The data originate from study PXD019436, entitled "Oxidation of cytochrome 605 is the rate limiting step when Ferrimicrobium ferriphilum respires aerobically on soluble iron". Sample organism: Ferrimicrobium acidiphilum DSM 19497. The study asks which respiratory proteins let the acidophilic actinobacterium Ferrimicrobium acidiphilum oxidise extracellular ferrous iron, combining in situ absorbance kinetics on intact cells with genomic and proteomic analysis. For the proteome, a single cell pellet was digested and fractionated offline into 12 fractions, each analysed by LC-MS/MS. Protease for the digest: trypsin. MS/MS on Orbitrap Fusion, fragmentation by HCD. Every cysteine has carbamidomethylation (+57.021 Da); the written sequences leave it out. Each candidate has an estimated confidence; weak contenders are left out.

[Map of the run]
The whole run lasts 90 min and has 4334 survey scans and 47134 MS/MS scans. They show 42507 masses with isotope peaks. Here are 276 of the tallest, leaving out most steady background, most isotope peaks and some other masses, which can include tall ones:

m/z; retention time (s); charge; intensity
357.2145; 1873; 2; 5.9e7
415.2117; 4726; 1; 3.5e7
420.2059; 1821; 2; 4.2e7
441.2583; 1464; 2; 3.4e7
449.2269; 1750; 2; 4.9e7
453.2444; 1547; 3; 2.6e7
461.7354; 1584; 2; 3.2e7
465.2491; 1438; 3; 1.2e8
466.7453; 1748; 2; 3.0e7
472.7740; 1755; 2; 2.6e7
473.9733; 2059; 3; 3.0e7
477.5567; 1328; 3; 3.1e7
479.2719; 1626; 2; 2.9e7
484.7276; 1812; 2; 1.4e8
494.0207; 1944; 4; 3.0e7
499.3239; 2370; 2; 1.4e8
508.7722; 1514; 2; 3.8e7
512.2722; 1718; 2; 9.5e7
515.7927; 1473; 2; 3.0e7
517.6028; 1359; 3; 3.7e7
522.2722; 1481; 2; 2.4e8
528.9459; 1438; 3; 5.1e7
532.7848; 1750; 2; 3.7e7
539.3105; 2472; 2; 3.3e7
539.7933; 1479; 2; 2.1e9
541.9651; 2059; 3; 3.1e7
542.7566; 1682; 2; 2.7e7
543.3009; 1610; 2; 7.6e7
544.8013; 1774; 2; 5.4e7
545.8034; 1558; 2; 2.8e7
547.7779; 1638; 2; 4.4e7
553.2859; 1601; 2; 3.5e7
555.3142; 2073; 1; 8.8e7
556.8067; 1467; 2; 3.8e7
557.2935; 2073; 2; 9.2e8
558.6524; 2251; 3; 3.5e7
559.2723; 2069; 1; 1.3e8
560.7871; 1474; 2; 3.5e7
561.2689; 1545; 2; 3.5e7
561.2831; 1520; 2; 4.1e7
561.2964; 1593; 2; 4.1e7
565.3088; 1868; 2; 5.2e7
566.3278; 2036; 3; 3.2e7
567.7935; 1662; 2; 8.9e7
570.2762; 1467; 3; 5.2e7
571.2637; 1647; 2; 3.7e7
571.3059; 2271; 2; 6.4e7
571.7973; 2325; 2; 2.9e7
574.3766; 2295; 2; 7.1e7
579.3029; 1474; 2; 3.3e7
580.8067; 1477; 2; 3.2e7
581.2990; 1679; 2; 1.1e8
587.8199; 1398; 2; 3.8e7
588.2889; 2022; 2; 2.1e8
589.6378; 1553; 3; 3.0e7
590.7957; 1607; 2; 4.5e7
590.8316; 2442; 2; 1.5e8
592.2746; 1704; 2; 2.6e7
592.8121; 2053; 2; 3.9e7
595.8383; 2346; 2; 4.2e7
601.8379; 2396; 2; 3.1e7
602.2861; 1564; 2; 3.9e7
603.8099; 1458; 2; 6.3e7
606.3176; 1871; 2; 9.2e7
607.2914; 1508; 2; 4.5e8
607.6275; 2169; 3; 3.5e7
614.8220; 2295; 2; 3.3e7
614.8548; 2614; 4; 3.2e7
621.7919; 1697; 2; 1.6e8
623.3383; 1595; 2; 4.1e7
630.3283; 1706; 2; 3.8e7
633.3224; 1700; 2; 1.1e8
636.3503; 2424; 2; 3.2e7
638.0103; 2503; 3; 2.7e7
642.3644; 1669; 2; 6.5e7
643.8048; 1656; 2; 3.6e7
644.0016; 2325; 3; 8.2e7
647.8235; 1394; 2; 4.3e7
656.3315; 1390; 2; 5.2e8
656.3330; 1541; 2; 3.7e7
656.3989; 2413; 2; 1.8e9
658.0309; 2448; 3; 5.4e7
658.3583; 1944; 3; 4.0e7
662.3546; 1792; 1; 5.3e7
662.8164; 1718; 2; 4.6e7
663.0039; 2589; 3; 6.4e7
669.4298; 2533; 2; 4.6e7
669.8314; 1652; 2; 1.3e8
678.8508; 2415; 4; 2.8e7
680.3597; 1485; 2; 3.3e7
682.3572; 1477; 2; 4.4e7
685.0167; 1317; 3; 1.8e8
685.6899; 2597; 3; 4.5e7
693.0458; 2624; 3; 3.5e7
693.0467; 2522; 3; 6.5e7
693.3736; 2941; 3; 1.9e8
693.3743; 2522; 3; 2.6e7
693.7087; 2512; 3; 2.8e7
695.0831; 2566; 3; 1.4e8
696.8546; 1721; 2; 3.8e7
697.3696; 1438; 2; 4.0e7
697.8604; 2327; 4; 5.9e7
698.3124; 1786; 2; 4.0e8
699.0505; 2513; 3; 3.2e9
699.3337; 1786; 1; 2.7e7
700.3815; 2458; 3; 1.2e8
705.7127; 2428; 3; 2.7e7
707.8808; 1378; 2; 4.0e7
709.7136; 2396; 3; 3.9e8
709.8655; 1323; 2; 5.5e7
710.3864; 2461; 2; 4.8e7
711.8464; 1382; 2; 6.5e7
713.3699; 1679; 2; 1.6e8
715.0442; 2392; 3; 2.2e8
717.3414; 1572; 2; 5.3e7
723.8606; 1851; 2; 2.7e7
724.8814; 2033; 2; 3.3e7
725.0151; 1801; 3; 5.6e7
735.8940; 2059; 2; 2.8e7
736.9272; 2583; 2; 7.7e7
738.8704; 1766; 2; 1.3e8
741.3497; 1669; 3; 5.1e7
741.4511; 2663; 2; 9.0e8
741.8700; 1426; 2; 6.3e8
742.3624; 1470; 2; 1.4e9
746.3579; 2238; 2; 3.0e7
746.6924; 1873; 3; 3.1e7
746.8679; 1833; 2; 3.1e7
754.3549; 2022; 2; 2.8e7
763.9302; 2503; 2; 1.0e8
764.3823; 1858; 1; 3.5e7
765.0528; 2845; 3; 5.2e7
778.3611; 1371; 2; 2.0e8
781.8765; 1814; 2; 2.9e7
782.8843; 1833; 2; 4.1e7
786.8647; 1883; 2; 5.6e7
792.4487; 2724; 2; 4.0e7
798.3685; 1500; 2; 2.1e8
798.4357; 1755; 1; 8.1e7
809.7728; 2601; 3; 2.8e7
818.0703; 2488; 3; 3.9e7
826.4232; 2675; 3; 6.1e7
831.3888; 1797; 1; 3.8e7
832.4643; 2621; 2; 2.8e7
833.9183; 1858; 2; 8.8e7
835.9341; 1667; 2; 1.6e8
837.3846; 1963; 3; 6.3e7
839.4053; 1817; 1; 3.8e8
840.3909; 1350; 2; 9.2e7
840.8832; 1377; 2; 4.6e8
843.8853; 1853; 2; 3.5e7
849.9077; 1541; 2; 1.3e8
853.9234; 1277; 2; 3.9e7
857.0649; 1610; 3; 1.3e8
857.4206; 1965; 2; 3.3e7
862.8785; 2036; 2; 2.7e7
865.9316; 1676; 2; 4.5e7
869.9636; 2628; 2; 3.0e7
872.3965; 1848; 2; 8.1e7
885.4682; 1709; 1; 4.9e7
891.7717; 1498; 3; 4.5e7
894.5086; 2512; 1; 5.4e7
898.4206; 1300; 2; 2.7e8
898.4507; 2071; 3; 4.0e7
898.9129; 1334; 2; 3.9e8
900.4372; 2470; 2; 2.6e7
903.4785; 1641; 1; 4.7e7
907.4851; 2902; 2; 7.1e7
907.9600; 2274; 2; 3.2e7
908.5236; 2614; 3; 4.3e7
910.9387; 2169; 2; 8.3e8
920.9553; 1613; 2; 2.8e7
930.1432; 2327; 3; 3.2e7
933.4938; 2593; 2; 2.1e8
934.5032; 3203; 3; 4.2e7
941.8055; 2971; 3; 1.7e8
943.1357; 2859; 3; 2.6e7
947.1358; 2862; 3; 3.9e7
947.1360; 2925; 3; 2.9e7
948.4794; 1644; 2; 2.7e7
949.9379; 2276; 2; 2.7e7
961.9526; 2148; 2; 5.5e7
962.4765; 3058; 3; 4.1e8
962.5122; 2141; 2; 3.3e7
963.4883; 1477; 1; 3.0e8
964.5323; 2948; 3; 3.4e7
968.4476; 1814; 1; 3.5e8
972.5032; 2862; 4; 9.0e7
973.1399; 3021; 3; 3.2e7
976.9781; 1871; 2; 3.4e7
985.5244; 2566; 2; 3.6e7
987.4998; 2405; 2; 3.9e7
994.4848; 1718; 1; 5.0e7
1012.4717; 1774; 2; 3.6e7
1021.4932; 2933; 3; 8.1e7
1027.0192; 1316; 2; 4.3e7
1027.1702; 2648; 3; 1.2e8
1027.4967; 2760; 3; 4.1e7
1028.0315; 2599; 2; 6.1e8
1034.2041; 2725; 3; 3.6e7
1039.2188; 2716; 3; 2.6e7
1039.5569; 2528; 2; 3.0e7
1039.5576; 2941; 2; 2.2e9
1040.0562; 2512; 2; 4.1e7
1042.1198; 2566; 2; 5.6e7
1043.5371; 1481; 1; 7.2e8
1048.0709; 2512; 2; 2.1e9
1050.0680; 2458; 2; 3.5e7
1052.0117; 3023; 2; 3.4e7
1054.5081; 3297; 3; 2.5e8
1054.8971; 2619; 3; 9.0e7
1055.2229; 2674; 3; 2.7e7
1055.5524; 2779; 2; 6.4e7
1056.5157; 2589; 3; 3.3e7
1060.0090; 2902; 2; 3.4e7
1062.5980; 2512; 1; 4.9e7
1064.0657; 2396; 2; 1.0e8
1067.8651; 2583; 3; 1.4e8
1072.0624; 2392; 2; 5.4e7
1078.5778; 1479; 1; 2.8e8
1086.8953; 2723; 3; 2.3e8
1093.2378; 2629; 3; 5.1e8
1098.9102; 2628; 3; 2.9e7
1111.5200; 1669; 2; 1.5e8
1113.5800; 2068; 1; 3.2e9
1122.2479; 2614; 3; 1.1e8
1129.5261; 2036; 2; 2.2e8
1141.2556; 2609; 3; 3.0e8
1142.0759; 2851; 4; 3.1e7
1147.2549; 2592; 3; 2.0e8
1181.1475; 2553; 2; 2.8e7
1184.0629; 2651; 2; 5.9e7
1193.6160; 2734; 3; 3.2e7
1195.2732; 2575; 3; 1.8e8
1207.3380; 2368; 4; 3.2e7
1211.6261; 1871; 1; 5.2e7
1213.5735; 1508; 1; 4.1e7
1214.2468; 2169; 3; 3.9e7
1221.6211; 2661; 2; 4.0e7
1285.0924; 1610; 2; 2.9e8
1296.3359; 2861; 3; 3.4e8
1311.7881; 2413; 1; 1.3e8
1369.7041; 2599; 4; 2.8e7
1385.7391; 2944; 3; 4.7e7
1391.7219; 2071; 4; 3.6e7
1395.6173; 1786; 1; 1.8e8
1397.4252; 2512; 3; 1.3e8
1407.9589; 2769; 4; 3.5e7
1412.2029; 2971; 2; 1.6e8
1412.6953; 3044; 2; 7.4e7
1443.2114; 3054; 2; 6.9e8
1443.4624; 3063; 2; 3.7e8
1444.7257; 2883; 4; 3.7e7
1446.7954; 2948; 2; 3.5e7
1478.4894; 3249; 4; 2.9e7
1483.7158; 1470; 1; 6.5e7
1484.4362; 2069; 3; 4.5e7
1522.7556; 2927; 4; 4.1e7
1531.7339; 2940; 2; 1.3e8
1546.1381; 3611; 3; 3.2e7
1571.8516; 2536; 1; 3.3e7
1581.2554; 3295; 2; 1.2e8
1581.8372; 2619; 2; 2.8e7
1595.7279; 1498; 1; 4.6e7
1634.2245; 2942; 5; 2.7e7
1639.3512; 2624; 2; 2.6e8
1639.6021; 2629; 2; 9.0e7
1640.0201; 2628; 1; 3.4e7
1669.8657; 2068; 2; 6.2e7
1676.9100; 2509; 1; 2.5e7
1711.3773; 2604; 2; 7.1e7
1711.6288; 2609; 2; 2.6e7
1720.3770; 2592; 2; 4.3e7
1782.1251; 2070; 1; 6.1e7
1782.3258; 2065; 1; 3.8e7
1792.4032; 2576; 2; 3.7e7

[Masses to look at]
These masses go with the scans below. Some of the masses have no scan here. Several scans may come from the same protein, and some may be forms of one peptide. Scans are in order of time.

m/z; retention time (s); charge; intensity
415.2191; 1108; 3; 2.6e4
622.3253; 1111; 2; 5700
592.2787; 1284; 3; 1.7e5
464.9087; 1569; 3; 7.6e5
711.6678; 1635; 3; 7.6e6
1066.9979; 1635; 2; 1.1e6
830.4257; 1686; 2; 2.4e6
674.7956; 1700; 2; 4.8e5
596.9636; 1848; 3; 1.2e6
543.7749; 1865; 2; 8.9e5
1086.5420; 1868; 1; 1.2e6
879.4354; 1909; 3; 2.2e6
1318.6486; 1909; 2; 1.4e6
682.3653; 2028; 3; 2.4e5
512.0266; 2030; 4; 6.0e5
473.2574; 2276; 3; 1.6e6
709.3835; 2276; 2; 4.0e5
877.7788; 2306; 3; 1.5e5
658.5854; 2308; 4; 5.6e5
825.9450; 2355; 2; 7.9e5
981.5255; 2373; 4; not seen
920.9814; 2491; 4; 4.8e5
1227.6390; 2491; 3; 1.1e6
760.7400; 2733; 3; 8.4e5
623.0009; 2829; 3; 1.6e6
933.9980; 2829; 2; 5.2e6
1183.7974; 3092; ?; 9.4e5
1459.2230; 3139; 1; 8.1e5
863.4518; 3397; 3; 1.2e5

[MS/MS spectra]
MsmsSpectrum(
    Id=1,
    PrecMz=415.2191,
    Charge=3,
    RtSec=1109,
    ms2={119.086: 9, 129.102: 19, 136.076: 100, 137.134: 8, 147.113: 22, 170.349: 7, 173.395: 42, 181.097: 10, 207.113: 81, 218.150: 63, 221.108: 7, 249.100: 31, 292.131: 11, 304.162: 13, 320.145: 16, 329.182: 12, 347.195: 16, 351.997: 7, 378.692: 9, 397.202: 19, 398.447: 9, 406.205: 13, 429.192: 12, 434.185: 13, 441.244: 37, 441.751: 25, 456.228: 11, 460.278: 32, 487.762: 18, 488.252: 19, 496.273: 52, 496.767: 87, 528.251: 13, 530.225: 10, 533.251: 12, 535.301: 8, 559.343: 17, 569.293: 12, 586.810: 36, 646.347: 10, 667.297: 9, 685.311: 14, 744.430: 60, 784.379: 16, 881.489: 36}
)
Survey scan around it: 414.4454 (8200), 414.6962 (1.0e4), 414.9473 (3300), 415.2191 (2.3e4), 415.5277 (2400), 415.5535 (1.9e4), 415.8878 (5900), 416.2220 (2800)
Assigned peaks:
m/z 136.08: immonium Y
m/z 496.77: y9-NH3(2+)
m/z 207.11: a2
m/z 218.15: y2
m/z 744.43: y7
m/z 496.27: y9-H2O(2+)
m/z 441.24: y8(2+)
m/z 586.81: y10(2+)
m/z 881.49: y8
m/z 460.28: y4
m/z 147.11: y1
m/z 129.10: y1-H2O
m/z 559.34: y5
m/z 347.20: y3
m/z 784.38: b7
m/z 685.31: b6
m/z 329.18: y3-H2O
m/z 429.19: YQH internal
m/z 292.13: YQ internal
m/z 667.30: b6-H2O
Putative peptide: AYQHGQVLEAK, almost certain
Protein: Lipoprotein LpqB (FEAC_19450, A0A0D8FST7)

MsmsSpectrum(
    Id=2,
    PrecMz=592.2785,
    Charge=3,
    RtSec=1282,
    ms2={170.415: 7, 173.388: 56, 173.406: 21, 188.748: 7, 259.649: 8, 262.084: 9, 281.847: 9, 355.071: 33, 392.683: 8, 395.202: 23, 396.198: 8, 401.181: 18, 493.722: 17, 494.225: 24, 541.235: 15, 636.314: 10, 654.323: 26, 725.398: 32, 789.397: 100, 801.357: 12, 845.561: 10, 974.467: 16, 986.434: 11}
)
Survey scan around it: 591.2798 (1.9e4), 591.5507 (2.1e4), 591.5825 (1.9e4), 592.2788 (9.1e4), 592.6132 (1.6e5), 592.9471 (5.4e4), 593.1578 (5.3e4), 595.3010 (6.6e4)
Assigned peaks:
m/z 789.40: y6
m/z 725.40: y6-CH4SO
m/z 654.32: b6
m/z 395.20: y6(2+)
m/z 401.18: b7(2+)
m/z 493.72: b9(2+)
m/z 974.47: y8
m/z 541.24: b5
m/z 801.36: b7
m/z 986.43: b9
m/z 636.31: b6-H2O
m/z 262.08: M[+15.9949]N internal
Putative peptide: HSSQTIM[+15.9949]NAPM[+15.9949]ELQR, highly likely
Protein: Uncharacterized protein (FEAC_06230, A0A0D8FW54)

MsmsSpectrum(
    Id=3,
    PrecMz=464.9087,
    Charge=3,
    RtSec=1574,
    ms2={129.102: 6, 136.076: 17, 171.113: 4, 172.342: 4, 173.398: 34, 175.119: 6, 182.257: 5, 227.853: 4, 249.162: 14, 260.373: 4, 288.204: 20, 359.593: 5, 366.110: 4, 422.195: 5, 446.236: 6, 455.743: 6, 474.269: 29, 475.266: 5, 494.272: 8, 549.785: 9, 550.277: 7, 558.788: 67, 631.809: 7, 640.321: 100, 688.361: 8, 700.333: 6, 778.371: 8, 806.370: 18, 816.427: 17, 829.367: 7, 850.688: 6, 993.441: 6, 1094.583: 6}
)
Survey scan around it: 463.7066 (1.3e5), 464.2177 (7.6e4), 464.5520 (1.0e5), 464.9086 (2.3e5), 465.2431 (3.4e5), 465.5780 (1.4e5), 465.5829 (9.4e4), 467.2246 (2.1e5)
Assigned peaks:
m/z 640.32: y10(2+)
m/z 558.79: y9(2+)
m/z 474.27: y4
m/z 288.20: y2
m/z 806.37: b6
m/z 136.08: immonium Y
m/z 249.16: a2
m/z 549.79: y9-H2O(2+)
m/z 778.37: a6
m/z 550.28: y9-NH3(2+)
m/z 631.81: y10-NH3(2+)
m/z 175.12: y1
m/z 171.11: LG internal
Putative peptide: LYERDELGEIR, almost certain
Protein: Calcineurin-like phosphoesterase (FEAC_19880, A0A0D8FSK5)

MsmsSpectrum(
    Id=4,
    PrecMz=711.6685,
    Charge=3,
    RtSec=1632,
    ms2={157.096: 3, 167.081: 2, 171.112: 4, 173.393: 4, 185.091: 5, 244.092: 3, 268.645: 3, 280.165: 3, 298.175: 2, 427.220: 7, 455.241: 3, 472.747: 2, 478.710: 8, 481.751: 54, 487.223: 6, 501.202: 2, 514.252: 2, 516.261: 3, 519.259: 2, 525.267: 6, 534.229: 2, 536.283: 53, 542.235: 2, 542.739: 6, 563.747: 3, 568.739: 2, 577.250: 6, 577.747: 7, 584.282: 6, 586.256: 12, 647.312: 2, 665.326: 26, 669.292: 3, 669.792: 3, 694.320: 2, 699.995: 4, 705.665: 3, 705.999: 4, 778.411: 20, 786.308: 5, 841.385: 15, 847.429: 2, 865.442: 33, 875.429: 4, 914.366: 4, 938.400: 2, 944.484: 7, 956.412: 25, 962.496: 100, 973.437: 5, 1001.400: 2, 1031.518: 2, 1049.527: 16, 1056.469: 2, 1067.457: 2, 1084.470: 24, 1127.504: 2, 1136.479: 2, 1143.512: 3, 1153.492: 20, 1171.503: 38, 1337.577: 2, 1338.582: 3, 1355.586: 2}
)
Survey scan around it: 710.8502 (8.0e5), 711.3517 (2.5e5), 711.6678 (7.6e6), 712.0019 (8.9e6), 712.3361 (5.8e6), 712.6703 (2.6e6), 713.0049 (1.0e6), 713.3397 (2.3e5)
Assigned peaks:
m/z 962.50: y8
m/z 481.75: y8(2+)
m/z 536.28: y4
m/z 1171.50: b10
m/z 865.44: y7
m/z 665.33: y5
m/z 956.41: b8
m/z 1084.47: b9
m/z 778.41: y6
m/z 1153.49: b10-H2O
m/z 1049.53: y9
m/z 841.39: b7
m/z 586.26: b10(2+)
m/z 478.71: b8(2+)
m/z 427.22: PSLE internal
m/z 577.75: b10-NH3(2+)
m/z 944.48: y8-H2O
m/z 542.74: b9(2+)
m/z 584.28: b5
m/z 577.25: b10-H2O(2+)
m/z 525.27: y9(2+)
m/z 185.09: SP internal
m/z 973.44: y16-NH3(2+)
m/z 706.00: p-NH3(3+)
m/z 171.11: b2
m/z 455.24: b4
m/z 268.65: y4(2+)
m/z 1143.51: a10
m/z 157.10: SP-CO internal
m/z 280.17: PSL-H2O internal
m/z 669.79: b12-H2O(2+) 13C
m/z 244.09: DQ internal
m/z 705.67: p-H2O(3+)
m/z 669.29: b12-H2O(2+)
m/z 1338.58: b12-H2O 13C
m/z 516.26: y9-H2O(2+)
m/z 647.31: y5-H2O
m/z 1337.58: b12-H2O
m/z 298.18: PSL internal
m/z 167.08: SP-H2O internal
m/z 519.26: y4-NH3
m/z 847.43: y7-H2O
m/z 938.40: b8-H2O
m/z 472.75: y8-H2O(2+)
m/z 1056.47: a9
m/z 542.24: FHEQ internal
m/z 534.23: b9-NH3(2+)
m/z 1031.52: y9-H2O
m/z 1355.59: b12
Putative peptide: AVFHEQEDQSPSLEPTYR, almost certain
Protein: Uncharacterized protein (FEAC_14840, A0A0D8FWP8)

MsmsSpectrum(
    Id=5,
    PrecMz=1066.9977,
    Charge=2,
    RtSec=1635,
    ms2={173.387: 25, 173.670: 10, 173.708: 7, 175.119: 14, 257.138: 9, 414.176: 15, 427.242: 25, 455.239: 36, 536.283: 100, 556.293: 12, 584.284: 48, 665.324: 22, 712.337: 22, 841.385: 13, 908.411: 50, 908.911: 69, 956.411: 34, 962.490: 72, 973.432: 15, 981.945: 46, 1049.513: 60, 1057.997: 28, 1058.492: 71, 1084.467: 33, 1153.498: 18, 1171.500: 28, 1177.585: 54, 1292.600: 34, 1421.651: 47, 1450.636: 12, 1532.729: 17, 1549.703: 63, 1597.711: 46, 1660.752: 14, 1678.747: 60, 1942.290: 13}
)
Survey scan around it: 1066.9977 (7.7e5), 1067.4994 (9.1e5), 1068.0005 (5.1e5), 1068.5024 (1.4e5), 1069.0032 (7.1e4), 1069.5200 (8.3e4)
The same neutral mass as scan 4, at another charge and at about the same time. Shared peaks include scan 4's b7, b8, b9, b10, y4, y5, y8 and y9.
Assigned peaks:
m/z 536.28: y4
m/z 962.49: y8
m/z 1058.49: p-NH3(2+)
m/z 908.91: y15(2+) 13C
m/z 1549.70: y13
m/z 1049.51: y9
m/z 1678.75: y14
m/z 1177.59: y10
m/z 908.41: y15(2+)
m/z 584.28: b5
m/z 1421.65: y12
m/z 1597.71: b14
m/z 981.95: y16(2+)
m/z 455.24: b4
m/z 1292.60: y11
m/z 956.41: b8
m/z 1084.47: b9
m/z 1058.00: p-H2O(2+)
m/z 1171.50: b10
m/z 427.24: a4
m/z 665.32: y5
m/z 712.34: b6
m/z 1153.50: b10-H2O
m/z 414.18: FHE internal
m/z 973.43: y16-NH3(2+)
m/z 1660.75: y14-H2O
m/z 175.12: y1
m/z 841.39: b7
Putative peptide: AVFHEQEDQSPSLEPTYR, almost certain
Protein: Uncharacterized protein (FEAC_14840, A0A0D8FWP8)

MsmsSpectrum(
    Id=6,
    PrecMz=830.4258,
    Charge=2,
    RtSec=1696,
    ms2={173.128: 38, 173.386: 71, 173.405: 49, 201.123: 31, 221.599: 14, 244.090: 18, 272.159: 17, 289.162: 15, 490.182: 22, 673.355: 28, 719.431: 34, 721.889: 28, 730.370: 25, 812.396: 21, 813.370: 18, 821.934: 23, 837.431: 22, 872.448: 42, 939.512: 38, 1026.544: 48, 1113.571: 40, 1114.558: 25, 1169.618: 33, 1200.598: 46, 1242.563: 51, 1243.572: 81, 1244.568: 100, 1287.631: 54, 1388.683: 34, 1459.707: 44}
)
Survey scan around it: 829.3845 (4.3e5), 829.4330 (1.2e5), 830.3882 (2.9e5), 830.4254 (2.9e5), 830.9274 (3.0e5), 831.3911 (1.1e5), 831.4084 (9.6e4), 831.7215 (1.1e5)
Assigned peaks:
m/z 1287.63: y13
m/z 1026.54: y10
m/z 1200.60: y12
m/z 1459.71: y15
m/z 1113.57: y11
m/z 173.13: a2
m/z 939.51: y9
m/z 1388.68: y14
m/z 719.43: y7
m/z 201.12: b2
m/z 730.37: y15(2+)
m/z 272.16: b3
Putative peptide: TVATSSSSGYGTILTSK, almost certain
Protein: Lipoprotein with Yx(FWY)xxD motif (FEAC_16380, A0A0D8FTF1)

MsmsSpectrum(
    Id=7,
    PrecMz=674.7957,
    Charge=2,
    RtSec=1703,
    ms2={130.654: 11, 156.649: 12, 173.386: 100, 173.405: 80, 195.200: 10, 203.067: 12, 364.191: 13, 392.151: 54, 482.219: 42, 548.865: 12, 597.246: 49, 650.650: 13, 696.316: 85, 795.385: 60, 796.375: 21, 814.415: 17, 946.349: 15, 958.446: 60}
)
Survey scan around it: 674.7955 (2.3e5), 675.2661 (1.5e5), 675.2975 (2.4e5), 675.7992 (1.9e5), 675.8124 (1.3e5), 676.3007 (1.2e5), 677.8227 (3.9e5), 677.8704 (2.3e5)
Assigned peaks:
m/z 696.32: y5
m/z 958.45: y7
m/z 795.39: y6
m/z 597.25: y4
m/z 482.22: y3
m/z 203.07: b2
Putative peptide: SDSTYVVN[+0.9840]CFR, almost certain
Protein: ribonuclease H (rnhA, A0A0D8FYI5)

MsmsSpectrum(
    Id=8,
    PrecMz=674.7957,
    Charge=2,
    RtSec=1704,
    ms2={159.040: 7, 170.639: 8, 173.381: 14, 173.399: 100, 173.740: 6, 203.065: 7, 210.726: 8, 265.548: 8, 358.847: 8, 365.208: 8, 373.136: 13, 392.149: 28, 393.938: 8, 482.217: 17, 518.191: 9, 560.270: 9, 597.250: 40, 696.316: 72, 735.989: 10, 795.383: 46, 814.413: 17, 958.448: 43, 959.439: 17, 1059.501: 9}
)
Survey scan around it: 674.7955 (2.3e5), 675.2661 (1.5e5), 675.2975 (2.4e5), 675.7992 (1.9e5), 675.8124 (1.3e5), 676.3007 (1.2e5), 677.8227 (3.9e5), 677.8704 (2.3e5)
Same precursor as scan 7 and at about the same time. Shared peaks include that scan's b2, y3, y4, y5, y6 and y7.
Assigned peaks:
m/z 696.32: y5
m/z 795.38: y6
m/z 958.45: y7
m/z 597.25: y4
m/z 482.22: y3
m/z 373.14: b4-H2O
m/z 1059.50: y8
m/z 203.07: b2
Putative peptide: SDSTYVVN[+0.9840]CFR, almost certain
Protein: ribonuclease H (rnhA, A0A0D8FYI5)

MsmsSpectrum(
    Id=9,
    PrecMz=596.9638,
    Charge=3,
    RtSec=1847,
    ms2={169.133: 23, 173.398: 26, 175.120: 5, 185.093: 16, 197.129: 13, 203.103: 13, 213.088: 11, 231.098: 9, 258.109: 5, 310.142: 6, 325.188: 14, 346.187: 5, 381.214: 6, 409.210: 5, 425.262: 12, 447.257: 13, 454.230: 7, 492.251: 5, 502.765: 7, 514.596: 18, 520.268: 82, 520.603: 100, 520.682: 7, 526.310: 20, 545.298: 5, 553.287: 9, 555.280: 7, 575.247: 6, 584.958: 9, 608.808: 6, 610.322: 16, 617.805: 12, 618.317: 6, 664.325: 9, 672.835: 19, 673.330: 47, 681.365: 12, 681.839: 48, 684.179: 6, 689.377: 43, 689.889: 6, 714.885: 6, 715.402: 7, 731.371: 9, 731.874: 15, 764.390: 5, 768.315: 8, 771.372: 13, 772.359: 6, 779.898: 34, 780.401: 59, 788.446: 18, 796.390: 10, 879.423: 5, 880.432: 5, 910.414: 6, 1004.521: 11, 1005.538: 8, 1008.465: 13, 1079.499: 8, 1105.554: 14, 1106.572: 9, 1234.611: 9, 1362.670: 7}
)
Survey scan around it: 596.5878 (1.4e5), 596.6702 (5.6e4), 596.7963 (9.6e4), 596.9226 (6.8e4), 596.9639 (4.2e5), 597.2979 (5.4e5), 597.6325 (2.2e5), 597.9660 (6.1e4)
Assigned peaks:
m/z 520.60: y13(3+) 13C
m/z 520.27: y13(3+)
m/z 780.40: y13(2+) 13C
m/z 681.84: y11(2+)
m/z 673.33: y11-NH3(2+)
m/z 689.38: y5
m/z 779.90: y13(2+)
m/z 169.13: PV-CO internal
m/z 526.31: y4
m/z 672.84: y11-H2O(2+)
m/z 788.45: y6
m/z 731.87: y12(2+) 13C
m/z 325.19: PVQ internal
m/z 203.10: a2
m/z 197.13: PV internal
m/z 425.26: y3
m/z 617.81: y10(2+)
m/z 213.09: b2-H2O
m/z 1004.52: y8
m/z 731.37: y12(2+)
m/z 553.29: y9(2+)
m/z 231.10: b2
m/z 1234.61: y10
m/z 555.28: b5
m/z 1362.67: y11
m/z 454.23: PVQE internal
m/z 502.77: y8(2+)
m/z 608.81: y10-H2O(2+)
m/z 310.14: b3-H2O
m/z 258.11: QE internal
m/z 409.21: b4-H2O
m/z 175.12: y1
Putative peptide: ETPVQETSEVYTHLR, almost certain
Protein: Arsenical pump-driving ATPase (arsA1, A0A0D8FUJ4)

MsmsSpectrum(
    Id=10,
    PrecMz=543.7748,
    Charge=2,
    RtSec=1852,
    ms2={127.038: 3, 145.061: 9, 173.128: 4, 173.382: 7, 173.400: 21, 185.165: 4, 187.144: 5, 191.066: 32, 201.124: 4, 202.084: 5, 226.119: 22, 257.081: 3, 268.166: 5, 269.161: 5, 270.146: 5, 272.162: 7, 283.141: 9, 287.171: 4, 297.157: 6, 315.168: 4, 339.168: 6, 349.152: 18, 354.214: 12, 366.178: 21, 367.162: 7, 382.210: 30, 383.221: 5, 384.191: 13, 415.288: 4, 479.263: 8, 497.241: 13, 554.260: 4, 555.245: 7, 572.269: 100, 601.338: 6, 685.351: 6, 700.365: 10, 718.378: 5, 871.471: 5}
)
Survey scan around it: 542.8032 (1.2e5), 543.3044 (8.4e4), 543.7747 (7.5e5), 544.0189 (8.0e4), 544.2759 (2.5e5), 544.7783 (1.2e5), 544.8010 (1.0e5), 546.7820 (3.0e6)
Assigned peaks:
m/z 572.27: y6
m/z 191.07: y2
m/z 382.21: PQGV internal
m/z 384.19: b5-H2O
m/z 283.14: PQG internal
m/z 555.25: y6-NH3
m/z 297.16: b4-H2O
m/z 685.35: y7
m/z 202.08: b3
m/z 315.17: b4
m/z 287.17: a4
Putative peptide: GGSLSIPQGVN[+0.9840]G, highly likely
Protein: Lipoprotein LpqB (FEAC_19450, A0A0D8FST7)

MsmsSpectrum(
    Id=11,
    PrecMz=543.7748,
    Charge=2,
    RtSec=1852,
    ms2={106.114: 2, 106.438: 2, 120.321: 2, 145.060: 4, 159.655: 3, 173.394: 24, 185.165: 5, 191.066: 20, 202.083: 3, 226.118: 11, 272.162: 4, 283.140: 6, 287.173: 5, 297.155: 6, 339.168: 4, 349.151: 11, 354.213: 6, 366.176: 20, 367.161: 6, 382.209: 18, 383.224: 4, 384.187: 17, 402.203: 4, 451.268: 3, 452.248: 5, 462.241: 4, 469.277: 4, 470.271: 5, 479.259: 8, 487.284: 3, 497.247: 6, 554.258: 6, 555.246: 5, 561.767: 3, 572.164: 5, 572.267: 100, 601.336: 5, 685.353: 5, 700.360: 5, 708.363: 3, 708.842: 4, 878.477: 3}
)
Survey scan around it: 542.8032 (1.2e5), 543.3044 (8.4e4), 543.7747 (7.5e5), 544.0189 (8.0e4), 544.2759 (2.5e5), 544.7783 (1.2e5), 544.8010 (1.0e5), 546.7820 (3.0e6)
Same precursor as scan 10 and at about the same time. Shared peaks include that scan's b3, y2, y6 and y7.
Assigned peaks:
m/z 572.27: y6
m/z 191.07: y2
m/z 382.21: PQGV internal
m/z 384.19: b5-H2O
m/z 226.12: PQ internal
m/z 297.16: b4-H2O
m/z 283.14: PQG internal
m/z 685.35: y7
m/z 555.25: y6-NH3
m/z 145.06: GS internal
m/z 402.20: b5
m/z 878.48: b10-H2O
m/z 202.08: b3
Putative peptide: GGSLSIPQGVN[+0.9840]G, more likely than not
Protein: Lipoprotein LpqB (FEAC_19450, A0A0D8FST7), if the peptide is right

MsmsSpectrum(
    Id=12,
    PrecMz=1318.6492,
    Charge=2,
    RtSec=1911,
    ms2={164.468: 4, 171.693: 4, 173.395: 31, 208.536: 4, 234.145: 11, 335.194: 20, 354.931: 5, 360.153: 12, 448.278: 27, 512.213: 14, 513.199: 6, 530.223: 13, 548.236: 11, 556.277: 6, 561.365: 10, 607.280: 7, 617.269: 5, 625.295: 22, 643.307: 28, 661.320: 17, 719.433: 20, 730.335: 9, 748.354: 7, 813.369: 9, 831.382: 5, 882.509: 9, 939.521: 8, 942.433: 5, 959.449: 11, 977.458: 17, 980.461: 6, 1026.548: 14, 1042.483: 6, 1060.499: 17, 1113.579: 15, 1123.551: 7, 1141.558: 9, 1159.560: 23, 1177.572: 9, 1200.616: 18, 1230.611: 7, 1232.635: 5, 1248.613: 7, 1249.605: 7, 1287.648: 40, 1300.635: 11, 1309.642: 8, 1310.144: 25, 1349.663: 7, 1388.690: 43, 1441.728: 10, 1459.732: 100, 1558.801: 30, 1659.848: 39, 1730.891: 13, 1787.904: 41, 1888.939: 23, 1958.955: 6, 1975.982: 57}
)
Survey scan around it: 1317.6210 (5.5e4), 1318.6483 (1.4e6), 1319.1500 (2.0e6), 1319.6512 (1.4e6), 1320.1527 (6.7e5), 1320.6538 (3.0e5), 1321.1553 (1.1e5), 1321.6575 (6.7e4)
Relative to scan 6, this peptide measures about 976.45 Da heavier. The peaks in common include that scan's y7, y9, y10, y11, y12, y13, y14 and y15. Moved by the same mass: scan 6's b2 to 1177.57 (b13 here), b3 to 1248.61 (b14 here).
Assigned peaks:
m/z 1459.73: y15
m/z 1975.98: y21
m/z 1388.69: y14
m/z 1787.90: y19
m/z 1287.65: y13
m/z 1659.85: y17
m/z 1558.80: y16
m/z 643.31: b7-H2O
m/z 448.28: y4
m/z 1310.14: p-NH3(2+)
m/z 1159.56: b13-H2O
m/z 1888.94: y20
m/z 719.43: y7
m/z 335.19: y3
m/z 1200.62: y12
m/z 977.46: b11
m/z 1060.50: b12-H2O
m/z 661.32: b7
m/z 1113.58: y11
m/z 1026.55: y10
m/z 530.22: b6-H2O
m/z 1730.89: y18
m/z 360.15: b4
m/z 959.45: b11-H2O
m/z 234.15: y2
m/z 548.24: b6
m/z 1441.73: y15-H2O
m/z 561.37: y5
m/z 1177.57: b13
m/z 882.51: y8
m/z 730.34: b8-H2O
m/z 939.52: y9
m/z 1309.64: p-H2O(2+)
m/z 1230.61: b14-H2O
m/z 748.35: b8
m/z 1248.61: b14
m/z 1349.66: b15
m/z 1958.96: y21-NH3
m/z 831.38: b9-H2O
Putative peptide: SSNASTISTGATVATSSSSGYGTILTSK, almost certain
Protein: Lipoprotein with Yx(FWY)xxD motif (FEAC_16380, A0A0D8FTF1)

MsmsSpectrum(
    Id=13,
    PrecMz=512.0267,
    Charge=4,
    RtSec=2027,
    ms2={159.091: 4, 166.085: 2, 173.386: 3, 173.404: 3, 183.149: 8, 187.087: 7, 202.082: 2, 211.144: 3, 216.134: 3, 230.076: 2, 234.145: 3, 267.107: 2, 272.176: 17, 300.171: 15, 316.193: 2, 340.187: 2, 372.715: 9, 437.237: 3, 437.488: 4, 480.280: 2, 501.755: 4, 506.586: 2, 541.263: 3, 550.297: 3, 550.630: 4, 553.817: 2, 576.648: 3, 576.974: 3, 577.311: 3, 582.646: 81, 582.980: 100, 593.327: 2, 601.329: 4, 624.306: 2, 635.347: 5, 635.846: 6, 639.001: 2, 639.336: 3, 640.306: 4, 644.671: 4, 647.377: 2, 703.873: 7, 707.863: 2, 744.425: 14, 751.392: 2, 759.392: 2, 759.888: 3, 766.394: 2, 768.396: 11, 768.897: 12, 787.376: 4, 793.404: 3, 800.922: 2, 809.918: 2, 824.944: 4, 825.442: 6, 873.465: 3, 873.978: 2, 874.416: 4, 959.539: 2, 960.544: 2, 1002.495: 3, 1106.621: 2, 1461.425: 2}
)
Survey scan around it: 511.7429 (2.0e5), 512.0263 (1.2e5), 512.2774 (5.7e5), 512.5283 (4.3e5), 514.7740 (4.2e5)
Assigned peaks:
m/z 582.98: y15(3+) 13C
m/z 582.65: y15(3+)
m/z 272.18: a2
m/z 300.17: b2
m/z 744.43: y7
m/z 768.90: y13(2+) 13C
m/z 768.40: y13(2+)
m/z 372.72: y7(2+)
m/z 183.15: PI-CO internal
m/z 703.87: y12(2+)
m/z 635.85: y11(2+) 13C
m/z 825.44: y14(2+) 13C
m/z 635.35: y11(2+)
m/z 787.38: PIEHYF internal
m/z 437.49: y15(4+) 13C
m/z 824.94: y14(2+)
m/z 159.09: immonium W
m/z 640.31: PIEHY internal
m/z 550.63: y14(3+) 13C
m/z 644.67: y16(3+)
m/z 211.14: PI internal
m/z 437.24: y15(4+)
m/z 759.89: y13-NH3(2+)
m/z 550.30: y14(3+)
m/z 234.15: y2
m/z 216.13: y2-H2O
m/z 873.47: y15(2+)
m/z 759.39: y13-H2O(2+)
m/z 480.28: y9(2+)
m/z 1106.62: y10
m/z 267.11: EH internal
m/z 340.19: PIE internal
m/z 553.82: y10(2+)
m/z 647.38: y6
Putative peptide: LWPIEHYFSKPQVSVSK, almost certain
Protein: Uncharacterized protein (FEAC_14840, A0A0D8FWP8)

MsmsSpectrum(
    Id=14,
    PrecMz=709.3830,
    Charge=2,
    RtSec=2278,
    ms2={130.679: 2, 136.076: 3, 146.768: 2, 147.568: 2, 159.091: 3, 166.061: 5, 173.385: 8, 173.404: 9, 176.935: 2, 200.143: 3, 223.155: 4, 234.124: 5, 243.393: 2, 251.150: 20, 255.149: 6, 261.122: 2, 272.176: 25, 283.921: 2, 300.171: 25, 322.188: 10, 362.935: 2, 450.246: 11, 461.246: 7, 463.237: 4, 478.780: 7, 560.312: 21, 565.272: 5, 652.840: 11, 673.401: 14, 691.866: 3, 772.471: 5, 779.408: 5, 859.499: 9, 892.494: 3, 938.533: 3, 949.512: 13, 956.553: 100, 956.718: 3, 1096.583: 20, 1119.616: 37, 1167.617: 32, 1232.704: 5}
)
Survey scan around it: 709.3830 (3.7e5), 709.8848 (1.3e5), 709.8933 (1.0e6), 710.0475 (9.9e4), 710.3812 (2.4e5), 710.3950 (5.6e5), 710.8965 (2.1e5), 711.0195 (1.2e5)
Assigned peaks:
m/z 1167.62: y11
m/z 1096.58: b11
m/z 251.15: b2
m/z 949.51: y9
m/z 652.84: y12(2+)
m/z 450.25: y4
m/z 322.19: b3
m/z 565.27: y5
m/z 779.41: y7
m/z 223.16: a2
m/z 892.49: y8
Putative peptide: LHAFGITLN[+0.9840]GAFR, almost certain
Protein: Glycosyltransferase RgtA/B/C/D-like domain-containing protein (FEAC_15060, A0A0D8FUW1)

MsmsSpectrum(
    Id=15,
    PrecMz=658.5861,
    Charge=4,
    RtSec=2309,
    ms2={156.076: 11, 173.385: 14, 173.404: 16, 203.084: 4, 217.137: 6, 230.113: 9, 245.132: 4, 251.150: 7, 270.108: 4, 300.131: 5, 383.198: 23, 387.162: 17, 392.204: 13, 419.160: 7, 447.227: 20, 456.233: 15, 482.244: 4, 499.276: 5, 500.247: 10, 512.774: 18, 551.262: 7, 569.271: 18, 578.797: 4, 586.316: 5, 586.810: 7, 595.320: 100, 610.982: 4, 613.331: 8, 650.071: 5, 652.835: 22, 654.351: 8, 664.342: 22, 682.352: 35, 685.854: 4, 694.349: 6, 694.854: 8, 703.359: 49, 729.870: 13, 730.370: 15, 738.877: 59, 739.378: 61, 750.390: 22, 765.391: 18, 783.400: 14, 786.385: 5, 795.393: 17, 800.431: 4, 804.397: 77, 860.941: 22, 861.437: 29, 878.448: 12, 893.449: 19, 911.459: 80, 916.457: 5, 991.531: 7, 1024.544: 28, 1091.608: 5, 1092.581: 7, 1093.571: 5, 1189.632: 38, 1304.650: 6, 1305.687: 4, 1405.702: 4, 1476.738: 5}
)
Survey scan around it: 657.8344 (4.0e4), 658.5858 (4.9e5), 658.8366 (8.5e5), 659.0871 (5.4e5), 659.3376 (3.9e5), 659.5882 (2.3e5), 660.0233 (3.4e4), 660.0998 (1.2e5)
Assigned peaks:
m/z 595.32: y11(2+)
m/z 911.46: b9
m/z 804.40: y15(2+)
m/z 739.38: y14(2+) 13C
m/z 738.88: y14(2+)
m/z 703.36: y13(2+)
m/z 1189.63: y11
m/z 682.35: b7
m/z 861.44: y16(2+) 13C
m/z 1024.54: b10
m/z 383.20: b8-H2O(2+)
m/z 860.94: y16(2+)
m/z 750.39: y7
m/z 652.84: y12(2+)
m/z 664.34: b13(2+)
m/z 447.23: b9-H2O(2+)
m/z 893.45: b9-H2O
m/z 512.77: b10(2+)
m/z 569.27: b6
m/z 765.39: y22(3+)
m/z 795.39: y15-H2O(2+)
m/z 387.16: y4
m/z 456.23: b9(2+)
m/z 730.37: y14-NH3(2+)
m/z 783.40: b8
m/z 392.20: b8(2+)
m/z 729.87: y14-H2O(2+)
m/z 878.45: y8
m/z 156.08: y1
m/z 500.25: y5
m/z 230.11: TQ internal
m/z 613.33: y6
m/z 694.85: y13-H2O(2+) 13C
m/z 251.15: b2
m/z 991.53: y9
m/z 586.81: y11-NH3(2+)
m/z 419.16: MATD internal
m/z 551.26: b6-H2O
m/z 1092.58: y10
m/z 1304.65: y12
m/z 217.14: IM-CO internal
m/z 694.35: y13-H2O(2+)
m/z 1476.74: y14
m/z 300.13: y3
m/z 586.32: y11-H2O(2+)
m/z 916.46: y17-NH3(2+)
m/z 1405.70: y13
m/z 203.08: MA internal
m/z 245.13: IM internal
Putative peptide: IHSSGSITQIMATDPTLQHLLSSGH, almost certain
Protein: Lipoprotein LpqB (FEAC_19450, A0A0D8FST7)

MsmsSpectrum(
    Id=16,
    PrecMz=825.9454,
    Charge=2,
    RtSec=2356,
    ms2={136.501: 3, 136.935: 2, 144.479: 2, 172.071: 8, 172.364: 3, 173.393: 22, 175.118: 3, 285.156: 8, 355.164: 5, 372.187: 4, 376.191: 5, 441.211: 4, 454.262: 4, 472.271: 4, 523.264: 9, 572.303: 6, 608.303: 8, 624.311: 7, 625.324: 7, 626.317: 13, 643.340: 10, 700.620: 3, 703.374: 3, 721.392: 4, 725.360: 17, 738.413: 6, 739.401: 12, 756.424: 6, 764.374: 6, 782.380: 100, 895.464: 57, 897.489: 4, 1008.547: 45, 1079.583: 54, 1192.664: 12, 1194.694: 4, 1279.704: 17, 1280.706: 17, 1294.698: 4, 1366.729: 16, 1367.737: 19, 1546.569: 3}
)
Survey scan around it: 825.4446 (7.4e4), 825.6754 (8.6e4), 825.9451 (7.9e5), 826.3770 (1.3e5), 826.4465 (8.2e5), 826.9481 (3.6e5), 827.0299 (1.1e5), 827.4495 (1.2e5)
Assigned peaks:
m/z 782.38: y7
m/z 895.46: y8
m/z 1079.58: y10
m/z 1008.55: y9
m/z 1367.74: y13 13C
m/z 1280.71: y12 13C
m/z 1279.70: y12
m/z 725.36: y6
m/z 1366.73: y13
m/z 626.32: b7-NH3
m/z 1192.66: y11
m/z 739.40: b8-NH3
m/z 643.34: b7
m/z 523.26: y4
m/z 172.07: b2
m/z 285.16: b3
m/z 625.32: b7-H2O
m/z 624.31: y5
m/z 764.37: y7-H2O
m/z 738.41: b8-H2O
m/z 756.42: b8
m/z 572.30: b6
m/z 355.16: b4-NH3
m/z 376.19: y3
m/z 372.19: b4
m/z 441.21: b5-H2O
m/z 175.12: y1
Putative peptide: GNISSLALIGTTFSNR, almost certain
Protein: Glycosyltransferase RgtA/B/C/D-like domain-containing protein (FEAC_15060, A0A0D8FUW1)

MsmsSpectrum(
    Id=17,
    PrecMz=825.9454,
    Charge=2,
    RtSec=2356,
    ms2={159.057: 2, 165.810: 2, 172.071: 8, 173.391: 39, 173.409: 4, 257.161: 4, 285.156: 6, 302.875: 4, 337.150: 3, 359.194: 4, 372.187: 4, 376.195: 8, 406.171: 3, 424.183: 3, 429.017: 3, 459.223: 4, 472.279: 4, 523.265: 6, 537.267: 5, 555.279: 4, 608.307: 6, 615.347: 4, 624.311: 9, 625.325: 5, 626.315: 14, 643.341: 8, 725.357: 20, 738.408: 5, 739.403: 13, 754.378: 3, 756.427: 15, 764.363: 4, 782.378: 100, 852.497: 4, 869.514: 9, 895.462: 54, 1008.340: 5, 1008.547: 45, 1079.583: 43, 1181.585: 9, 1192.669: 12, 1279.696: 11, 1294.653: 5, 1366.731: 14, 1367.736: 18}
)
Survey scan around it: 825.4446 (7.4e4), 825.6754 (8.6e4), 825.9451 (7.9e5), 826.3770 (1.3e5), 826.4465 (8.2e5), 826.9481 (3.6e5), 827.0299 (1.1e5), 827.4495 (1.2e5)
Same precursor as scan 16 and at about the same time. The peaks in common include that scan's y6, y7, y8, y9, y10, y11, y12 and y13.
Assigned peaks:
m/z 782.38: y7
m/z 895.46: y8
m/z 1008.55: y9
m/z 1079.58: y10
m/z 725.36: y6
m/z 1367.74: y13 13C
m/z 756.43: b8
m/z 626.32: b7-NH3
m/z 1366.73: y13
m/z 739.40: b8-NH3
m/z 1192.67: y11
m/z 1279.70: y12
m/z 624.31: y5
m/z 869.51: b9
m/z 376.20: y3
m/z 643.34: b7
m/z 172.07: b2
m/z 523.27: y4
m/z 285.16: b3
m/z 625.33: b7-H2O
m/z 738.41: b8-H2O
m/z 555.28: b6-NH3
m/z 459.22: b5
m/z 359.19: SSLA internal
m/z 764.36: y7-H2O
m/z 372.19: b4
m/z 257.16: a3
m/z 615.35: a7
Putative peptide: GNISSLALIGTTFSNR, almost certain
Protein: Glycosyltransferase RgtA/B/C/D-like domain-containing protein (FEAC_15060, A0A0D8FUW1)

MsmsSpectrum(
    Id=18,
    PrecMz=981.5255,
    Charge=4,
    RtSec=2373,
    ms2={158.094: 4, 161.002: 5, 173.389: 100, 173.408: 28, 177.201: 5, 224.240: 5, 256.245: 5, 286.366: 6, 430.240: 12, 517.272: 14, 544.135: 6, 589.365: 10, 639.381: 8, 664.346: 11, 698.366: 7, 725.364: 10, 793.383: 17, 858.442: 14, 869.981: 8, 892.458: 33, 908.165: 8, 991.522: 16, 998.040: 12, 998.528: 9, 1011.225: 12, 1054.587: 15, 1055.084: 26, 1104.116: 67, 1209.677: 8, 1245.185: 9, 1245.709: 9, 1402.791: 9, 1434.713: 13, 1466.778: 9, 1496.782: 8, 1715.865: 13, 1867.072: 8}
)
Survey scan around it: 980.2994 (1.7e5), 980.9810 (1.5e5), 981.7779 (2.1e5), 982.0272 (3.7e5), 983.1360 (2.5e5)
Assigned peaks:
m/z 1104.12: b22(2+)
m/z 892.46: y8
m/z 1055.08: b21(2+) 13C
m/z 793.38: y7
m/z 991.52: y9
m/z 1054.59: b21(2+)
m/z 517.27: y5
m/z 858.44: y17(2+)
m/z 1715.87: y17
m/z 1434.71: y14
m/z 998.04: b20(2+)
m/z 430.24: y4
m/z 664.35: y6
m/z 589.37: b12(2+)
m/z 158.09: y1-NH3
Putative peptide: LKGRPVASPSLAVSSTGEWALVPLAGGNSQVVEFSPTGR picked at isotope +1, about even
Protein: Lipoprotein LpqB (FEAC_19450, A0A0D8FST7), if the peptide is right

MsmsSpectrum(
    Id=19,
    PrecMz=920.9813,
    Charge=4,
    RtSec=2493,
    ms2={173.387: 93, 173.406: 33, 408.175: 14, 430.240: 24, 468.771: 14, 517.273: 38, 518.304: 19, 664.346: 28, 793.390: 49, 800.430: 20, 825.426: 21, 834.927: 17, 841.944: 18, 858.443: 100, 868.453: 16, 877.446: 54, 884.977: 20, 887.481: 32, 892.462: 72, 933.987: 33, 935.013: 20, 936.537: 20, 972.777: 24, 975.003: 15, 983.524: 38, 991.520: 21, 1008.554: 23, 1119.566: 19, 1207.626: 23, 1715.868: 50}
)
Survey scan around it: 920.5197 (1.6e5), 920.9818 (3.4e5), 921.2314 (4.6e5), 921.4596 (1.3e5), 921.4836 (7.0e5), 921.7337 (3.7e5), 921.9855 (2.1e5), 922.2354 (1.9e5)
Assigned peaks:
m/z 858.44: y17(2+)
m/z 892.46: y8
m/z 877.45: b18(2+)
m/z 1715.87: y17
m/z 793.39: y7
m/z 983.52: b20(2+)
m/z 517.27: y5
m/z 933.99: b19(2+)
m/z 664.35: y6
m/z 430.24: y4
m/z 991.52: y9
m/z 936.54: b10
m/z 518.30: b11(2+)
m/z 1119.57: y10
m/z 841.94: b17(2+)
m/z 868.45: b18-H2O(2+)
m/z 975.00: b20-NH3(2+)
m/z 468.77: b10(2+)
Putative peptide: GRPVASPSLAVSSTGEWALVPLAGGNSQVVEFSPTGR, highly likely
Protein: Lipoprotein LpqB (FEAC_19450, A0A0D8FST7)

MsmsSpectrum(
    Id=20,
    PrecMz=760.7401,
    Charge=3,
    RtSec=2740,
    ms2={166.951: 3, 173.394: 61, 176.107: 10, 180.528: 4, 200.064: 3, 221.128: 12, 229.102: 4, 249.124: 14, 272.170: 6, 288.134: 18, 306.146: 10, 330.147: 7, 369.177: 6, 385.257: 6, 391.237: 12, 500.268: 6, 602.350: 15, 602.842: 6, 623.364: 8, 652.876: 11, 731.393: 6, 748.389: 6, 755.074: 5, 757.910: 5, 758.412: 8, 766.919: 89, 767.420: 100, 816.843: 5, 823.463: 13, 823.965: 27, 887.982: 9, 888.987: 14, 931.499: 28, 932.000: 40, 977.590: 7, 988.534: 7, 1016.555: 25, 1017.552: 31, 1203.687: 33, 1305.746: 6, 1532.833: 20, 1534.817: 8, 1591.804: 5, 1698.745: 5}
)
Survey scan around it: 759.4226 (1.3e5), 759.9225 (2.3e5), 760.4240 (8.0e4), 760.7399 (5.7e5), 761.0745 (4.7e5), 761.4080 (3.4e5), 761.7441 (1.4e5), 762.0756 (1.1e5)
Assigned peaks:
m/z 767.42: y13(2+) 13C
m/z 766.92: y13(2+)
m/z 932.00: y16(2+) 13C
m/z 1203.69: y10
m/z 931.50: y16(2+)
m/z 1016.56: y18(2+)
m/z 1532.83: y13
m/z 288.13: b3-H2O
m/z 602.35: y10(2+)
m/z 249.12: b2
m/z 823.46: y14(2+)
m/z 221.13: a2
m/z 652.88: y11(2+)
m/z 306.15: b3
m/z 887.98: y15(2+)
m/z 758.41: y13-NH3(2+)
m/z 623.36: y5
m/z 977.59: y8
m/z 330.15: PMT internal
m/z 385.26: y3
m/z 748.39: b7
m/z 272.17: y2
m/z 757.91: y13-H2O(2+)
m/z 755.07: p-NH3(3+)
m/z 229.10: PM internal
Putative peptide: FTGLSELPMTPQ[+0.9840]QLLTHLPR, highly likely
Protein: Uncharacterized protein (FEAC_06230, A0A0D8FW54)

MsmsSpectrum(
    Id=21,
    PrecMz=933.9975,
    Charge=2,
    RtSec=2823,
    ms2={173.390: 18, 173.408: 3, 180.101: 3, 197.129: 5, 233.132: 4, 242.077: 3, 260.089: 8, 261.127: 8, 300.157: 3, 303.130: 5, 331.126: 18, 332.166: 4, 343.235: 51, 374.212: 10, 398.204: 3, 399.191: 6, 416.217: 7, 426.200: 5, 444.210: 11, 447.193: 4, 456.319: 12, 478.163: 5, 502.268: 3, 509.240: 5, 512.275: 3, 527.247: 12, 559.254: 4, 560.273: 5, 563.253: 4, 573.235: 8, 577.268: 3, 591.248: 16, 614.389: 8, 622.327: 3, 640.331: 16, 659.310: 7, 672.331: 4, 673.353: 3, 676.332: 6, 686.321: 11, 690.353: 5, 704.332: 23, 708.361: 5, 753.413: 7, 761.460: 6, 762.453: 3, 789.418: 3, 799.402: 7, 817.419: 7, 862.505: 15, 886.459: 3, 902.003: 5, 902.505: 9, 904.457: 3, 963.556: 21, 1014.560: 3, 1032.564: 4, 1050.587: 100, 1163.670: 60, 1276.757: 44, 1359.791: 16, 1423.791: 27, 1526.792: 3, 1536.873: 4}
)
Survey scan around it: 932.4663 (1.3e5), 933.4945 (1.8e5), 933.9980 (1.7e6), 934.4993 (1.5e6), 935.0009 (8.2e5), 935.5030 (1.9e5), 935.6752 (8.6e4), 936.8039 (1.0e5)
Assigned peaks:
m/z 1050.59: y10
m/z 1163.67: y11
m/z 343.24: y3
m/z 1276.76: y12
m/z 1423.79: y13
m/z 704.33: b7
m/z 963.56: y9
m/z 331.13: b4
m/z 591.25: b6
m/z 640.33: b7-CH4SO
m/z 1359.79: y13-CH4SO
m/z 862.51: y8
m/z 527.25: b6-CH4SO
m/z 456.32: y4
m/z 686.32: b7-H2O
m/z 444.21: b5
m/z 374.21: LM[+15.9949]L internal
m/z 902.51: p-CH4SO(2+) 13C
m/z 260.09: b3
m/z 261.13: LM[+15.9949] internal
m/z 614.39: y6
m/z 573.24: b6-H2O
m/z 416.22: a5
m/z 753.41: b8-CH4SO
m/z 817.42: b8
m/z 799.40: b8-H2O
m/z 676.33: a7
m/z 761.46: y7
m/z 197.13: PV internal
m/z 902.00: p-CH4SO(2+)
m/z 426.20: b5-H2O
m/z 303.13: a4
m/z 233.13: LM[+15.9949]-CO internal
m/z 563.25: a6
m/z 332.17: ALM[+15.9949] internal
m/z 1536.87: y14
m/z 447.19: DALM[+15.9949] internal
m/z 242.08: b3-H2O
m/z 300.16: DAL internal
m/z 789.42: a8
Putative peptide: GSDALM[+15.9949]LISTTFSALPVK, almost certain
Protein: Lipoprotein LpqB (FEAC_19450, A0A0D8FST7)

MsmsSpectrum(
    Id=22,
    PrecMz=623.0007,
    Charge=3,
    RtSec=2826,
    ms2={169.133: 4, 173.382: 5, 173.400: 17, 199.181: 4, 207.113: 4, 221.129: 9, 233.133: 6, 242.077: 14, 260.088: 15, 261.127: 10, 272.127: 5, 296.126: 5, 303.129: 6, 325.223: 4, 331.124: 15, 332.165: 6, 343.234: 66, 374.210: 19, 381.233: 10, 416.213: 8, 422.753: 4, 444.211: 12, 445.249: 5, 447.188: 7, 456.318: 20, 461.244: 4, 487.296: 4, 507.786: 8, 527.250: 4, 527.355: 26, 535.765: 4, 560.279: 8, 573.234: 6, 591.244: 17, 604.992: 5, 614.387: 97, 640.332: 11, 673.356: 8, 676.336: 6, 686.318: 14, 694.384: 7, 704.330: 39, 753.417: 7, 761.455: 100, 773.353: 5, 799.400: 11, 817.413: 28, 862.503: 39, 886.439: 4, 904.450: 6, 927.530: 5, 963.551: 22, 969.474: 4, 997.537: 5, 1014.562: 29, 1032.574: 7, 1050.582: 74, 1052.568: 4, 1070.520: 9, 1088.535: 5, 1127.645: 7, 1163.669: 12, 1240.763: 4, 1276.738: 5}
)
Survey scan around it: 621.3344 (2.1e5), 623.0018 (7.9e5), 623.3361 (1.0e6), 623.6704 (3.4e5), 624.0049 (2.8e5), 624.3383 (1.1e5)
The same neutral mass as scan 21, in a different charge state and at about the same time. Recurring here: that scan's y3, y4, y6, y7, y8, y9, y10 and y11.
Assigned peaks:
m/z 761.46: y7
m/z 614.39: y6
m/z 1050.58: y10
m/z 343.23: y3
m/z 704.33: b7
m/z 862.50: y8
m/z 817.41: b8
m/z 527.36: y5
m/z 963.55: y9
m/z 456.32: y4
m/z 374.21: LM[+15.9949]L internal
m/z 591.24: b6
m/z 331.12: b4
m/z 260.09: b3
m/z 686.32: b7-H2O
m/z 242.08: b3-H2O
m/z 444.21: b5
m/z 1163.67: y11
m/z 799.40: b8-H2O
m/z 640.33: b7-CH4SO
m/z 381.23: y7(2+)
m/z 261.13: LM[+15.9949] internal
m/z 416.21: a5
m/z 447.19: DALM[+15.9949] internal
m/z 1032.57: y10-H2O
m/z 753.42: b8-CH4SO
m/z 904.45: b9
m/z 233.13: LM[+15.9949]-CO internal
m/z 332.17: ALM[+15.9949] internal
m/z 573.23: b6-H2O
m/z 303.13: a4
m/z 676.34: a7
m/z 1088.54: b11-H2O
m/z 445.25: ALM[+15.9949]L internal
m/z 422.75: y8-H2O(2+)
m/z 886.44: b9-H2O
m/z 461.24: M[+15.9949]LIS internal
m/z 487.30: LM[+15.9949]LI internal
m/z 325.22: y3-H2O
Putative peptide: GSDALM[+15.9949]LISTTFSALPVK, almost certain
Protein: Lipoprotein LpqB (FEAC_19450, A0A0D8FST7)

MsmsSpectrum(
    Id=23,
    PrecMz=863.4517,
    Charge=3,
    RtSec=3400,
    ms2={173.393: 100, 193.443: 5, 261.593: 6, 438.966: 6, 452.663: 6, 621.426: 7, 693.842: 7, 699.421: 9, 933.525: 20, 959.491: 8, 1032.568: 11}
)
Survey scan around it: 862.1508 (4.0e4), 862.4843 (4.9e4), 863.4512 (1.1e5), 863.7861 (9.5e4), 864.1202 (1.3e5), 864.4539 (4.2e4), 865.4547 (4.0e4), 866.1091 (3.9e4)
Assigned peaks:
m/z 933.53: y8
m/z 1032.57: y9
m/z 699.42: y6
Putative peptide: DQSPTLSAAAMEALAVVAYLQPVSR, about even
Protein: Segregation and condensation protein B (FEAC_22260, A0A0D8FUU5), if the peptide is right

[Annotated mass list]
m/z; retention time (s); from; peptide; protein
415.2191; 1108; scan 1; AYQHGQVLEAK; Lipoprotein LpqB (A0A0D8FST7)
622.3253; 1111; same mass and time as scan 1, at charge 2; AYQHGQVLEAK; Lipoprotein LpqB (A0A0D8FST7)
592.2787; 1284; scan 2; HSSQTIM[+15.9949]NAPM[+15.9949]ELQR; Uncharacterized protein (A0A0D8FW54)
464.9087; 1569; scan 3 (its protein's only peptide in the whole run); LYERDELGEIR; Calcineurin-like phosphoesterase (A0A0D8FSK5) (rests on one peptide)
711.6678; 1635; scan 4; AVFHEQEDQSPSLEPTYR; Uncharacterized protein (A0A0D8FWP8)
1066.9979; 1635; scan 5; AVFHEQEDQSPSLEPTYR; Uncharacterized protein (A0A0D8FWP8)
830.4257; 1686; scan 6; TVATSSSSGYGTILTSK; Lipoprotein with Yx(FWY)xxD motif (A0A0D8FTF1)
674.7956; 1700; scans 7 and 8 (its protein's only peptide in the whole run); SDSTYVVN[+0.9840]CFR; rnhA (rests on one peptide)
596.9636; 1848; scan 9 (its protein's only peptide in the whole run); ETPVQETSEVYTHLR; arsA1 (rests on one peptide)
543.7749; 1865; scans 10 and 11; GGSLSIPQGVN[+0.9840]G; Lipoprotein LpqB (A0A0D8FST7)
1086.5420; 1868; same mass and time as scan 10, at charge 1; GGSLSIPQGVN[+0.9840]G; Lipoprotein LpqB (A0A0D8FST7)
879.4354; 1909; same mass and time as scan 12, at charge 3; SSNASTISTGATVATSSSSGYGTILTSK; Lipoprotein with Yx(FWY)xxD motif (A0A0D8FTF1)
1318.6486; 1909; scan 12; SSNASTISTGATVATSSSSGYGTILTSK; Lipoprotein with Yx(FWY)xxD motif (A0A0D8FTF1)
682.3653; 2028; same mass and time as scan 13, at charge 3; LWPIEHYFSKPQVSVSK; Uncharacterized protein (A0A0D8FWP8)
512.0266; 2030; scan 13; LWPIEHYFSKPQVSVSK; Uncharacterized protein (A0A0D8FWP8)
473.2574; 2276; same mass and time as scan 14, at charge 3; LHAFGITLN[+0.9840]GAFR; Glycosyltransferase RgtA/B/C/D-like domain-containing protein (A0A0D8FUW1)
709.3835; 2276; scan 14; LHAFGITLN[+0.9840]GAFR; Glycosyltransferase RgtA/B/C/D-like domain-containing protein (A0A0D8FUW1)
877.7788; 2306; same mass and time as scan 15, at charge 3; IHSSGSITQIMATDPTLQHLLSSGH; Lipoprotein LpqB (A0A0D8FST7)
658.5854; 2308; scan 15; IHSSGSITQIMATDPTLQHLLSSGH; Lipoprotein LpqB (A0A0D8FST7)
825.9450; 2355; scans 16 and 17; GNISSLALIGTTFSNR; Glycosyltransferase RgtA/B/C/D-like domain-containing protein (A0A0D8FUW1)
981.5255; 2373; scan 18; LKGRPVASPSLAVSSTGEWALVPLAGGNSQVVEFSPTGR picked at isotope +1 (only a guess); Lipoprotein LpqB (A0A0D8FST7), if the peptide is right
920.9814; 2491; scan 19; GRPVASPSLAVSSTGEWALVPLAGGNSQVVEFSPTGR; Lipoprotein LpqB (A0A0D8FST7)
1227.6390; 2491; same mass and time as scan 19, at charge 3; GRPVASPSLAVSSTGEWALVPLAGGNSQVVEFSPTGR; Lipoprotein LpqB (A0A0D8FST7)
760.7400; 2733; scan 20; FTGLSELPMTPQ[+0.9840]QLLTHLPR; Uncharacterized protein (A0A0D8FW54)
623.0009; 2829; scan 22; GSDALM[+15.9949]LISTTFSALPVK; Lipoprotein LpqB (A0A0D8FST7)
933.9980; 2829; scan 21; GSDALM[+15.9949]LISTTFSALPVK; Lipoprotein LpqB (A0A0D8FST7)
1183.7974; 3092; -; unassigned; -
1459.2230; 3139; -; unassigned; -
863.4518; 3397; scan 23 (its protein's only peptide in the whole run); DQSPTLSAAAMEALAVVAYLQPVSR (uncertain); Segregation and condensation protein B (A0A0D8FUU5), if the peptide is right (rests on one peptide)

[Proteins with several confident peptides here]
- Scans 1, 10, 15, 19, 21 and 22: 5 peptides of Lipoprotein LpqB (FEAC_19450, A0A0D8FST7). These scans cover residues 60-70, 165-189, 266-283, 286-322 and 369-380 of its 380 residues. Scans 11 and 18 may belong here too.
- Scans 2 and 20: 2 peptides of Uncharacterized protein (FEAC_06230, A0A0D8FW54). These scans cover residues 96-130 of its 197 residues.
- Scans 4, 5 and 13: 2 peptides of Uncharacterized protein (FEAC_14840, A0A0D8FWP8). These scans cover residues 109-125 and 222-239 of its 309 residues.
- Scans 6 and 12: 2 peptides of Lipoprotein with Yx(FWY)xxD motif (FEAC_16380, A0A0D8FTF1). These scans cover residues 36-63 of its 194 residues.
- Scans 14, 16 and 17: 2 peptides of Glycosyltransferase RgtA/B/C/D-like domain-containing protein (FEAC_15060, A0A0D8FUW1). These scans cover residues 56-71 and 103-115 of its 403 residues.